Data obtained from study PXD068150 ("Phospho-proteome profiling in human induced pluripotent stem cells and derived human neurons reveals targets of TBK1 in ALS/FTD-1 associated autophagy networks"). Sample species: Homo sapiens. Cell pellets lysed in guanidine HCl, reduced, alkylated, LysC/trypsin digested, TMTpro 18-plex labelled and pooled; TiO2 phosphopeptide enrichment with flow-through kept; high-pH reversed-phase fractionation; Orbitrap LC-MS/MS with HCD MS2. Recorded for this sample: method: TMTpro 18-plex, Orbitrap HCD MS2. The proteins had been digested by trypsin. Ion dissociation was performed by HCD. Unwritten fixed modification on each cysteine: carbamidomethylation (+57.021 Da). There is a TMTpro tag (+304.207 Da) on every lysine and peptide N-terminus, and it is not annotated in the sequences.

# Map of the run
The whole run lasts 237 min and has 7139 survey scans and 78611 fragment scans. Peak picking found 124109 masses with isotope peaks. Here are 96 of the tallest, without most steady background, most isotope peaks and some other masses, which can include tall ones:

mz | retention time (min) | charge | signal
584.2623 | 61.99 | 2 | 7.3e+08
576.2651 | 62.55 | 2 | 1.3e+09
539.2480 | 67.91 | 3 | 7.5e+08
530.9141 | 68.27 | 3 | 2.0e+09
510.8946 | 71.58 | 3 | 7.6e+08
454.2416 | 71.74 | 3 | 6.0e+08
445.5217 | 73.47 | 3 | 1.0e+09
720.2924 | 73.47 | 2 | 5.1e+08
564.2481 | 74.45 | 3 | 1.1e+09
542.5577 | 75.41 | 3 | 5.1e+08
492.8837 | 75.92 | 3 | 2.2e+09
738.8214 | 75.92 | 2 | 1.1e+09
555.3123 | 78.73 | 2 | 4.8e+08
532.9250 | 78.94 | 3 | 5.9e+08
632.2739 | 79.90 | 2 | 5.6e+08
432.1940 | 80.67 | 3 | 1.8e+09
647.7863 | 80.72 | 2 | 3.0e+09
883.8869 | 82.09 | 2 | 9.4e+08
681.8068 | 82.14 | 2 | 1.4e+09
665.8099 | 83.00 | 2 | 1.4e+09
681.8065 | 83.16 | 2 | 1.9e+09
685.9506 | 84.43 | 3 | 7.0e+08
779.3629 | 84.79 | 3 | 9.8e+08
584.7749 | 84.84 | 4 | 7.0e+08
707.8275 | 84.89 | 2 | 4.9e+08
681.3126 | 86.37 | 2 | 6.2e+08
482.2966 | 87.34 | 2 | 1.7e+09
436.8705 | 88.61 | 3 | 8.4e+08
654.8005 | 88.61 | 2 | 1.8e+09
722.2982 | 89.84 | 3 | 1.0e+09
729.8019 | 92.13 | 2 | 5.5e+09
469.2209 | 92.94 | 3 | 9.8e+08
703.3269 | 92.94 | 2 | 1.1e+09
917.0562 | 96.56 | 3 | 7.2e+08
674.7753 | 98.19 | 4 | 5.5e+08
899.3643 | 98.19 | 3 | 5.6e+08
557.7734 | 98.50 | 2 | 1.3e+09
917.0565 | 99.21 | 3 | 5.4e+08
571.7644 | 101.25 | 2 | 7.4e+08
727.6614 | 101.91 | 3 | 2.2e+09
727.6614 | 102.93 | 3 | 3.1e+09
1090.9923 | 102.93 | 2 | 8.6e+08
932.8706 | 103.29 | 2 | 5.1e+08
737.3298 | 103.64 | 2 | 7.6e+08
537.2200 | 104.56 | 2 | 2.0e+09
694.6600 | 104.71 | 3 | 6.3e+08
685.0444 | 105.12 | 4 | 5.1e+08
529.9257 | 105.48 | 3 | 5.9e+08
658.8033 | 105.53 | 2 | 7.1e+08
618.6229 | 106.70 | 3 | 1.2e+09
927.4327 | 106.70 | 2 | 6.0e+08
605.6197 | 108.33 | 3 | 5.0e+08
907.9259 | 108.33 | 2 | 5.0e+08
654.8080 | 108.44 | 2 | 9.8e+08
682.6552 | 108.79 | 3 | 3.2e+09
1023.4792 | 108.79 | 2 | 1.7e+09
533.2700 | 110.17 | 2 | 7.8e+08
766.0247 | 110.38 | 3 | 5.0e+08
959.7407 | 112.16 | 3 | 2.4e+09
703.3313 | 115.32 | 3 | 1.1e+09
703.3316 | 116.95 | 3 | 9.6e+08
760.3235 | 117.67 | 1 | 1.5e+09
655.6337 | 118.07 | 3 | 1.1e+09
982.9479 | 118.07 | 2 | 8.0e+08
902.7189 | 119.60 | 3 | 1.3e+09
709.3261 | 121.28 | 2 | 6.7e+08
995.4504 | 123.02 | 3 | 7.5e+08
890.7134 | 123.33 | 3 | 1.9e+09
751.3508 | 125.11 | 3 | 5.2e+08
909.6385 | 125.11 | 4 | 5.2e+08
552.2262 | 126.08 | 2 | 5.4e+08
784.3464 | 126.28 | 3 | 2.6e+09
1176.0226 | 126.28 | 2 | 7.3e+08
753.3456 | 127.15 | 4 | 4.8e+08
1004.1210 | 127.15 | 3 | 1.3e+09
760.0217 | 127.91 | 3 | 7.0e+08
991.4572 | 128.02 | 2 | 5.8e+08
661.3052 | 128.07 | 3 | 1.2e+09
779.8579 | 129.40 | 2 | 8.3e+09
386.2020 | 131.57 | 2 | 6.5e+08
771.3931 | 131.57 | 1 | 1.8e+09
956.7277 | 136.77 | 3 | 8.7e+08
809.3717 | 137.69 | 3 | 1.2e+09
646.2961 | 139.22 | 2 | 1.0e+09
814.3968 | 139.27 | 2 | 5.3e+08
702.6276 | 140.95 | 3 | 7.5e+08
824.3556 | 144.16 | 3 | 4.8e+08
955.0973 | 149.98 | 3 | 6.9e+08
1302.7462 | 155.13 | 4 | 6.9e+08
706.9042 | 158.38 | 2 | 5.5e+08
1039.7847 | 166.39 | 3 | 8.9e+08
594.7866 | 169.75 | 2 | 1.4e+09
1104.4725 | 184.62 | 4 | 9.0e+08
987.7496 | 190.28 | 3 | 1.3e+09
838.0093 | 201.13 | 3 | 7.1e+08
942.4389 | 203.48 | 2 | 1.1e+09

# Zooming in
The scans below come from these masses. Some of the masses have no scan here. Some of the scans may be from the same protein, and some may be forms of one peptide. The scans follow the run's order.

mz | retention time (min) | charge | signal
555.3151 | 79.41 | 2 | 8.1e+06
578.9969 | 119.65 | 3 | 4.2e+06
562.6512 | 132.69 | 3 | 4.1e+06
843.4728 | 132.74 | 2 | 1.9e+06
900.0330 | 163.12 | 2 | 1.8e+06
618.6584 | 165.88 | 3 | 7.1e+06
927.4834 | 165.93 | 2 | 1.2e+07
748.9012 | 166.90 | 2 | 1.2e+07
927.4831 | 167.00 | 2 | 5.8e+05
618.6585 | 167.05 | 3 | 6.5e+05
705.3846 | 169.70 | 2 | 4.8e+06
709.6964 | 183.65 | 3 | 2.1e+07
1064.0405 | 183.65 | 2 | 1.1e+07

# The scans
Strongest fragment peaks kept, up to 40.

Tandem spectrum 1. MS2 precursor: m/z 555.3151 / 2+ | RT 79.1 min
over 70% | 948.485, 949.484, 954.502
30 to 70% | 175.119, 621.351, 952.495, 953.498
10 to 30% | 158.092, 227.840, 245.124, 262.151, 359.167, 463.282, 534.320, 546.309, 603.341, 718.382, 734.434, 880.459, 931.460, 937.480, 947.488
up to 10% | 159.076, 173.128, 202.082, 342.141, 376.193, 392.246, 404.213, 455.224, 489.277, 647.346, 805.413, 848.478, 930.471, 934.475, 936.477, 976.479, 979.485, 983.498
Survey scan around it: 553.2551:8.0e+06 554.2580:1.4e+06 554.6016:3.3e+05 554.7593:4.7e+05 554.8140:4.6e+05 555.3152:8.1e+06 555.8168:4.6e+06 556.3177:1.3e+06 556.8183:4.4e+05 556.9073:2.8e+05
Call: SAASLNSR
Confidence: very strong, 99%
Competing matches: none
Annotation: [(175.12, "y1"), (621.35, "b4"), (534.32, "b3"), (158.09, "y1-NH3"), (359.17, "y3-NH3"), (463.28, "b2"), (603.34, "b4-H2O"), (734.43, "b5"), (262.15, "y2"), (546.31, "parent-H2O++"), (245.12, "y2-NH3"), (718.38, "y7"), (392.25, "b1"), (376.19, "y3"), (848.48, "b6"), (489.28, "y4"), (647.35, "y6")]

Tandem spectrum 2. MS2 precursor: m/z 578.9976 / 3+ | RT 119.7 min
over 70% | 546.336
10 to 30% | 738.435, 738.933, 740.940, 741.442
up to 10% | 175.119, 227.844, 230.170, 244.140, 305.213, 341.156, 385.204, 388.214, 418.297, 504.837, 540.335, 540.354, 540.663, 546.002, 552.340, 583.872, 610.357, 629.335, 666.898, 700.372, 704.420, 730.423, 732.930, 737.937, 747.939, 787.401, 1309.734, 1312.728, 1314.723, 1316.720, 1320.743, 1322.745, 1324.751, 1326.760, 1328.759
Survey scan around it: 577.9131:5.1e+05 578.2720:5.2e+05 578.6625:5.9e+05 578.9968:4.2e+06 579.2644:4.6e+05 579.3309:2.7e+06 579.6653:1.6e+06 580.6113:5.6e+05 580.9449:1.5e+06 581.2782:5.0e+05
Call: LKSAASLNS(ph)R
Confidence: very strong, 98%
Competing matches: none
Annotation: [(546.34, "parent-H3PO4+++"), (175.12, "y1"), (583.87, "b6++"), (787.40, "y8-H3PO4"), (305.21, "tag ion"), (504.84, "b4++"), (629.34, "y6-H3PO4"), (610.36, "y9-H3PO4++"), (418.30, "b1"), (700.37, "y7-H3PO4"), (244.14, "y2-H3PO4"), (540.35, "b5++")]

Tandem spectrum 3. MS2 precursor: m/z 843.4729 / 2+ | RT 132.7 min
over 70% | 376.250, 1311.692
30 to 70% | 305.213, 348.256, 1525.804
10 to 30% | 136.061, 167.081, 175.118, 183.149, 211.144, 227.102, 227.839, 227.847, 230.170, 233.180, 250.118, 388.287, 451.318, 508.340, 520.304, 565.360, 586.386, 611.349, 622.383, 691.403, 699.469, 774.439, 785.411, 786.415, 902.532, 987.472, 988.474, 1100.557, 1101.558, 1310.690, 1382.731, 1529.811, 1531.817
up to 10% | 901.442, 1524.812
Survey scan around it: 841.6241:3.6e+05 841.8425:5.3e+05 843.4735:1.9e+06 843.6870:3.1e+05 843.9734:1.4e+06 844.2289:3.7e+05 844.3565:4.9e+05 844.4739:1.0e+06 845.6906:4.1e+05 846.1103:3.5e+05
Call: APILSDSSCK
Confidence: very strong, 99%
Competing matches: none
Annotation: [(376.25, "b1"), (305.21, "tag ion"), (348.26, "a1"), (451.32, "y1"), (586.39, "b3"), (785.41, "y4"), (1310.69, "y9"), (987.47, "y6"), (1100.56, "y7"), (611.35, "y2"), (699.47, "b4")]

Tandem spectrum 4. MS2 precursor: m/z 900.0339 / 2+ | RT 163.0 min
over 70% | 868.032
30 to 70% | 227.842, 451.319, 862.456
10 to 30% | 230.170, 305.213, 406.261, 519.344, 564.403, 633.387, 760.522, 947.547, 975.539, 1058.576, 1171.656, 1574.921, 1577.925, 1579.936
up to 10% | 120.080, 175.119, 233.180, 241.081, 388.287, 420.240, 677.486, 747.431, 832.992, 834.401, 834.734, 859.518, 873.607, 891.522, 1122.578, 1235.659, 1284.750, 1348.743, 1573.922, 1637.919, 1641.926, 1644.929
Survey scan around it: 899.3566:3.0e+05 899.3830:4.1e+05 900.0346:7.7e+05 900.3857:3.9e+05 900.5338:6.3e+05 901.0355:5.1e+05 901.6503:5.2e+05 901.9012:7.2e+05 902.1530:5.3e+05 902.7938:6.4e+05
Call: TLNNDIM(ox)LIK
Confidence: very strong, 99%
Competing matches: none
Annotation: [(868.03, "parent-CH4SO++"), (451.32, "y1"), (862.46, "b5"), (406.26, "b1"), (975.54, "b6"), (564.40, "y2"), (947.55, "a6"), (305.21, "tag ion"), (760.52, "y4-CH4SO"), (1171.66, "b8-CH4SO"), (1058.58, "b7-CH4SO"), (633.39, "b3"), (519.34, "b2"), (1122.58, "b7"), (747.43, "b4"), (677.49, "y3"), (873.61, "y5-CH4SO"), (1235.66, "b8"), (891.52, "parent-NH3++"), (1284.75, "b9-CH4SO"), (1348.74, "b9")]

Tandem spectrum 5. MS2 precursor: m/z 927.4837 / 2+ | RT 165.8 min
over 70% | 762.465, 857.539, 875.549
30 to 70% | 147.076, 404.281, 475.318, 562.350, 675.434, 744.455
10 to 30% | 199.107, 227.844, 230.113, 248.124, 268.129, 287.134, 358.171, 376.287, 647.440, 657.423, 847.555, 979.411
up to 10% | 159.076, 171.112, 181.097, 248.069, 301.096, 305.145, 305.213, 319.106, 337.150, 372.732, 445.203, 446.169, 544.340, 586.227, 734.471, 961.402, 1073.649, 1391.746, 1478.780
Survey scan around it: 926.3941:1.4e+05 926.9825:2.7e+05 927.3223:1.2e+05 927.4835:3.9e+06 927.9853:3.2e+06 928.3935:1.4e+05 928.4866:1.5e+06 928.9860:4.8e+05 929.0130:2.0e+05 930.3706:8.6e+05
Call: VASISLPTSCASAGTQ
Confidence: very strong, 99%
Competing matches: none
Annotation: [(875.55, "b6"), (762.47, "b5"), (857.54, "b6-H2O"), (744.46, "b5-H2O"), (147.08, "y1"), (562.35, "b3"), (675.43, "b4"), (404.28, "b1"), (475.32, "b2"), (287.13, "y3-H2O"), (248.12, "y2"), (230.11, "y2-H2O"), (847.56, "a6"), (657.42, "b4-H2O"), (376.29, "a1"), (979.41, "y10"), (199.11, "int. PT"), (358.17, "y4-H2O"), (647.44, "a4"), (445.20, "y5-H2O"), (305.21, "tag ion"), (181.10, "int. PT-H2O"), (1073.65, "b8"), (159.08, "int. AS"), (171.11, "int. PT-CO"), (544.34, "b3-H2O"), (301.10, "int. SCA-H2O"), (319.11, "int. SCA"), (305.15, "y3"), (1391.75, "b11"), (961.40, "y10-H2O"), (446.17, "int. PTSC"), (734.47, "a5"), (1478.78, "b12"), (248.07, "int. SC")]

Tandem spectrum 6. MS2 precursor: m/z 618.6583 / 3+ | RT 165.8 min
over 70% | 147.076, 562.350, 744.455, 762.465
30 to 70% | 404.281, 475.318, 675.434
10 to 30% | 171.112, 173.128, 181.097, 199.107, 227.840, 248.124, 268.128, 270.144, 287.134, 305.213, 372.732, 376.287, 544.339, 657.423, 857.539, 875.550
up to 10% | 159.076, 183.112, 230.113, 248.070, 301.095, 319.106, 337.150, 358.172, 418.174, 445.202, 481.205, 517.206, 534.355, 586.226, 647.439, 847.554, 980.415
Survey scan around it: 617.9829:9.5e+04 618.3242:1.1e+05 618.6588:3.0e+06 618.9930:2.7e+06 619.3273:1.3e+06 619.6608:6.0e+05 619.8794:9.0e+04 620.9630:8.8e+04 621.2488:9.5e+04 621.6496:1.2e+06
Same neutral mass as scan 5, at another charge and at about the same time. Recurring here: scan 5's b1, b2, b3, b4, b5, b6, y1 and y2.
Call: VASISLPTSCASAGTQ
Confidence: very strong, 99%
Competing matches: none
Annotation: [(562.35, "b3"), (147.08, "y1"), (744.46, "b5-H2O"), (762.47, "b5"), (475.32, "b2"), (404.28, "b1"), (675.43, "b4"), (857.54, "b6-H2O"), (875.55, "b6"), (544.34, "b3-H2O"), (287.13, "y3-H2O"), (248.12, "y2"), (199.11, "int. PT"), (171.11, "int. PT-CO"), (376.29, "a1"), (657.42, "b4-H2O"), (305.21, "tag ion"), (181.10, "int. PT-H2O"), (301.10, "int. SCA-H2O"), (534.36, "a3"), (248.07, "int. SC"), (159.08, "int. AS"), (230.11, "y2-H2O"), (319.11, "int. SCA"), (517.21, "int. PTSCA"), (847.55, "a6"), (647.44, "a4"), (358.17, "y4-H2O"), (445.20, "y5-H2O")]

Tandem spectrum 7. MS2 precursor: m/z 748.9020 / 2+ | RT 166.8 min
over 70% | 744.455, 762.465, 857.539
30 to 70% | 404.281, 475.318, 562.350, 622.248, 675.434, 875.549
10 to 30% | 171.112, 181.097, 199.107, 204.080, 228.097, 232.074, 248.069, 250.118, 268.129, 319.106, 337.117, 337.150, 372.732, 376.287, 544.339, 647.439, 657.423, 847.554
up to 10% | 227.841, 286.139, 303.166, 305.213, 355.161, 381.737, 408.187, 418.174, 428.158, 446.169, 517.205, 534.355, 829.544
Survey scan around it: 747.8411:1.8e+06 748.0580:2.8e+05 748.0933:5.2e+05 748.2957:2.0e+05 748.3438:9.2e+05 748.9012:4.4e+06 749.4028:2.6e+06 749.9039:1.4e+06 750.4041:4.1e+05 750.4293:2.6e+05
Compared with scan 5, this peptide measures about 357.16 Da lighter. The peaks in common include scan 5's b1, b2, b3, b4, b5 and b6. Shifted by that mass: that scan's y10 to 622.25 (y6 here).
Call: VASISLPTSCAS
Confidence: very strong, 99%
Competing matches: none
Annotation: [(762.47, "b5"), (744.46, "b5-H2O"), (857.54, "b6-H2O"), (562.35, "b3"), (875.55, "b6"), (675.43, "b4"), (404.28, "b1"), (475.32, "b2"), (622.25, "y6"), (268.13, "int. PTS-H2O"), (199.11, "int. PT"), (171.11, "int. PT-CO"), (181.10, "int. PT-H2O"), (248.07, "int. SC"), (847.55, "a6"), (657.42, "b4-H2O"), (647.44, "a4"), (376.29, "a1"), (319.11, "y3-H2O"), (204.08, "int. CA-CO"), (544.34, "b3-H2O"), (232.07, "int. CA"), (337.12, "y3"), (305.21, "tag ion"), (446.17, "int. PTSC"), (517.21, "int. PTSCA"), (286.14, "int. PTS"), (534.36, "a3")]

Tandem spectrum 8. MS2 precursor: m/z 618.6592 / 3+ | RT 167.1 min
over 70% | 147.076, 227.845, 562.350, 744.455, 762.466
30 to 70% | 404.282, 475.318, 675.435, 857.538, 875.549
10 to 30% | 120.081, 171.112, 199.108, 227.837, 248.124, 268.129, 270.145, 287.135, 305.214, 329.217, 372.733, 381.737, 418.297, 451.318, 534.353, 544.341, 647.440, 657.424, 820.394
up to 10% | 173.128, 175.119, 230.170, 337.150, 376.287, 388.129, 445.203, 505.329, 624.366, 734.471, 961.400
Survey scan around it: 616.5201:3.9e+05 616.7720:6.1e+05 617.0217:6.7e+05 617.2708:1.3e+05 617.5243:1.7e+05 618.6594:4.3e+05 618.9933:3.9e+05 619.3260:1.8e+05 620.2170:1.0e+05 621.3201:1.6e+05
The same precursor as scan 6. Recurring here: scan 6's b1, b2, b3, b4, b5, b6, y1 and y2.
Call: VASISLPTSCASAGTQ
Confidence: very strong, 99%
Competing matches: none
Annotation: [(562.35, "b3"), (744.46, "b5-H2O"), (762.47, "b5"), (147.08, "y1"), (475.32, "b2"), (675.44, "b4"), (857.54, "b6-H2O"), (875.55, "b6"), (404.28, "b1"), (544.34, "b3-H2O"), (657.42, "b4-H2O"), (199.11, "int. PT"), (171.11, "int. PT-CO"), (248.12, "y2"), (305.21, "tag ion"), (647.44, "a4"), (287.14, "y3-H2O"), (534.35, "a3"), (734.47, "a5"), (445.20, "y5-H2O"), (376.29, "a1"), (961.40, "y10-H2O")]

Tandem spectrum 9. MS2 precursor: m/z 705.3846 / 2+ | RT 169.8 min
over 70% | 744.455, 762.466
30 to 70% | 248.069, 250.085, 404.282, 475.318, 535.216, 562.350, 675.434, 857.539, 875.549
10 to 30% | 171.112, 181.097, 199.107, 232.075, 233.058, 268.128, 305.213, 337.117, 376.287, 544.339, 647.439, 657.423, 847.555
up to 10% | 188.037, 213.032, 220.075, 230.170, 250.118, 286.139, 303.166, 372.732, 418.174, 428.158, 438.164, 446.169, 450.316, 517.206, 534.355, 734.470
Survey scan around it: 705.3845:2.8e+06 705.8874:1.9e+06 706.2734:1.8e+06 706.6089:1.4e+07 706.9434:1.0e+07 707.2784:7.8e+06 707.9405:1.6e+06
Compared with scan 7, the neutral mass is about 87.03 Da lighter. Shared peaks include that scan's b1, b2, b3, b4, b5 and b6. Shifted by that mass: scan 7's y3 to 250.09 (y2 here), y6 to 535.22 (y5 here).
Call: VASISLPTSCA
Confidence: very strong, 99%
Competing matches: none
Annotation: [(762.47, "b5"), (744.46, "b5-H2O"), (562.35, "b3"), (857.54, "b6-H2O"), (535.22, "y5"), (404.28, "b1"), (875.55, "b6"), (250.09, "y2"), (675.43, "b4"), (475.32, "b2"), (248.07, "int. SC"), (268.13, "int. PTS-H2O"), (199.11, "int. PT"), (181.10, "int. PT-H2O"), (171.11, "int. PT-CO"), (337.12, "y3"), (376.29, "a1"), (657.42, "b4-H2O"), (544.34, "b3-H2O"), (847.56, "a6"), (305.21, "tag ion"), (232.08, "y2-H2O"), (647.44, "a4"), (286.14, "int. PTS"), (534.36, "a3"), (446.17, "int. PTSC"), (734.47, "a5"), (220.08, "int. SC-CO"), (438.16, "y4"), (517.21, "y5-H2O")]

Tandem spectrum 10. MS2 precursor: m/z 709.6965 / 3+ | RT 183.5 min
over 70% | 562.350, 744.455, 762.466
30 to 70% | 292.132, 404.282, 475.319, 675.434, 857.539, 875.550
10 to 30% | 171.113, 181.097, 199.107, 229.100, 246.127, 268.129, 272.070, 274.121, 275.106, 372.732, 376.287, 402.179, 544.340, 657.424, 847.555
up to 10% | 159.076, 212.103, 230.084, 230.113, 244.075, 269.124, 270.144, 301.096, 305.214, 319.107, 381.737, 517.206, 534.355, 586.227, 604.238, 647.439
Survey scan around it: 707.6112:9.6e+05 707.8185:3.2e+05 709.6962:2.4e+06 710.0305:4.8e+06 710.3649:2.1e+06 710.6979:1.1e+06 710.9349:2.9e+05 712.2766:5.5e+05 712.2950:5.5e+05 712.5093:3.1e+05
Against scan 8, the neutral mass is about 273.11 Da heavier. The peaks in common include that scan's b1, b2, b3, b4, b5 and b6.
Call: VASISLPTSCASAGTQCL
Confidence: strong, 90%
Competing matches: none
Annotation: [(762.47, "b5"), (744.46, "b5-H2O"), (562.35, "b3"), (875.55, "b6"), (857.54, "b6-H2O"), (292.13, "y2"), (475.32, "b2"), (675.43, "b4"), (404.28, "b1"), (544.34, "b3-H2O"), (274.12, "y2-H2O"), (171.11, "int. PT-CO"), (657.42, "b4-H2O"), (847.56, "a6"), (199.11, "int. PT"), (376.29, "a1"), (402.18, "y3-H2O"), (181.10, "int. PT-H2O"), (517.21, "int. PTSCA"), (647.44, "a4"), (212.10, "int. TQ-H2O"), (305.21, "tag ion"), (159.08, "int. AS"), (319.11, "int. SCA"), (604.24, "int. PTSCAS"), (301.10, "int. SCA-H2O"), (230.11, "int. TQ"), (534.36, "a3")]

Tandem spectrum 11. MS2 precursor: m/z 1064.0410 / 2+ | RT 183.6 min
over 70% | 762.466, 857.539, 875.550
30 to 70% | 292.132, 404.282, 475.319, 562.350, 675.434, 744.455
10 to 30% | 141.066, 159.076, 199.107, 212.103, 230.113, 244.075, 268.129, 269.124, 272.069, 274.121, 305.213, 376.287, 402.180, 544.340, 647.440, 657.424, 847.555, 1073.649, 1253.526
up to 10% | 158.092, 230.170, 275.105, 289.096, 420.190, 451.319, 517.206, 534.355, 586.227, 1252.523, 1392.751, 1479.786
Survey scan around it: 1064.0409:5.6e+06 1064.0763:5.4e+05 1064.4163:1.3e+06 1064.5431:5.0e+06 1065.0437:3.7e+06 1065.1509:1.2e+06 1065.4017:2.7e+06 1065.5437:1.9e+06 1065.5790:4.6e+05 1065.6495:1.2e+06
Same neutral mass as scan 10, at another charge and at about the same time. Shared peaks include scan 10's b1, b2, b3, b4, b5, b6 and y2.
Call: VASISLPTSCASAGTQCL
Confidence: very strong, 99%
Competing matches: none
Annotation: [(762.47, "b5"), (875.55, "b6"), (857.54, "b6-H2O"), (562.35, "b3"), (404.28, "b1"), (675.43, "b4"), (292.13, "y2"), (744.46, "b5-H2O"), (475.32, "b2"), (402.18, "y3-H2O"), (376.29, "a1"), (647.44, "a4"), (657.42, "b4-H2O"), (847.56, "a6"), (305.21, "tag ion"), (159.08, "int. AS"), (230.11, "int. TQ"), (212.10, "int. TQ-H2O"), (141.07, "int. AS-H2O"), (199.11, "int. PT"), (274.12, "y2-H2O"), (544.34, "b3-H2O"), (1073.65, "b8"), (1253.53, "y12 isotope"), (420.19, "y3"), (289.10, "int. QC"), (534.36, "a3"), (517.21, "int. PTSCA"), (1252.52, "y12")]

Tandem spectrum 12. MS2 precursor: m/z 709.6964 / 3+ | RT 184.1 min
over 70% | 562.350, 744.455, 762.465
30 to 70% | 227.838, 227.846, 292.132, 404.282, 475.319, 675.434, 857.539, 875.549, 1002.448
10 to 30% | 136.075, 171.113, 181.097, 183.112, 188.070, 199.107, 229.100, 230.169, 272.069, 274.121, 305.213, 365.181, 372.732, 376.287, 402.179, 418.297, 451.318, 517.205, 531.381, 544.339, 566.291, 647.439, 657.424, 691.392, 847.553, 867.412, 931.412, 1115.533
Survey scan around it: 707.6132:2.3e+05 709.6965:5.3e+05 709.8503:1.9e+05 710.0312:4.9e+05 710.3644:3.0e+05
The same neutral mass as scan 11, in a different charge state. The peaks in common include that scan's b1, b2, b3, b4, b5, b6 and y2.
Call: VASISLPTSCASAGTQCL
Confidence: strong, 90%
Competing matches: none
Annotation: [(762.47, "b5"), (744.46, "b5-H2O"), (562.35, "b3"), (875.55, "b6"), (857.54, "b6-H2O"), (292.13, "y2"), (675.43, "b4"), (404.28, "b1"), (475.32, "b2"), (544.34, "b3-H2O"), (199.11, "int. PT"), (171.11, "int. PT-CO"), (274.12, "y2-H2O"), (181.10, "int. PT-H2O"), (376.29, "a1"), (305.21, "tag ion"), (657.42, "b4-H2O"), (647.44, "a4"), (517.21, "int. PTSCA"), (847.55, "a6"), (402.18, "y3-H2O")]

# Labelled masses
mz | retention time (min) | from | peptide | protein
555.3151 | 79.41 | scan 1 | SAASLNSR | PRSS1 of Bos taurus, a contaminant
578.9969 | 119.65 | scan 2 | LKSAASLNS(ph)R | PRSS1 of Bos taurus, a contaminant
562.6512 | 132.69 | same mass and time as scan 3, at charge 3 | APILSDSSCK | PRSS1 of Bos taurus, a contaminant
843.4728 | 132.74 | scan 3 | APILSDSSCK | PRSS1 of Bos taurus, a contaminant
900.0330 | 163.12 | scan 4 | TLNNDIM(ox)LIK | PRSS1 of Bos taurus, a contaminant
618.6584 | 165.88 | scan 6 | VASISLPTSCASAGTQ | PRSS1 of Bos taurus, a contaminant
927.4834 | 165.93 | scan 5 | VASISLPTSCASAGTQ | PRSS1 of Bos taurus, a contaminant
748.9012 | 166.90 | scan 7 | VASISLPTSCAS | PRSS1 of Bos taurus, a contaminant
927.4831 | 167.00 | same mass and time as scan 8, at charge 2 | VASISLPTSCASAGTQ | PRSS1 of Bos taurus, a contaminant
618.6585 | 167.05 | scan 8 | VASISLPTSCASAGTQ | PRSS1 of Bos taurus, a contaminant
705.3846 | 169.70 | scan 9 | VASISLPTSCA | PRSS1 of Bos taurus, a contaminant
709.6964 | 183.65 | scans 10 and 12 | VASISLPTSCASAGTQCL | PRSS1 of Bos taurus, a contaminant
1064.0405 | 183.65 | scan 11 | VASISLPTSCASAGTQCL | PRSS1 of Bos taurus, a contaminant

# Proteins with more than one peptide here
- Scans 1, 2, 3, 4, 5, 6, 7, 8, 9, 10, 11 and 12: 8 peptides of Serine protease 1 (PRSS1, P00760, Bos taurus), a common contaminant. These scans cover residues 103-140 and 163-172 of its 246 residues.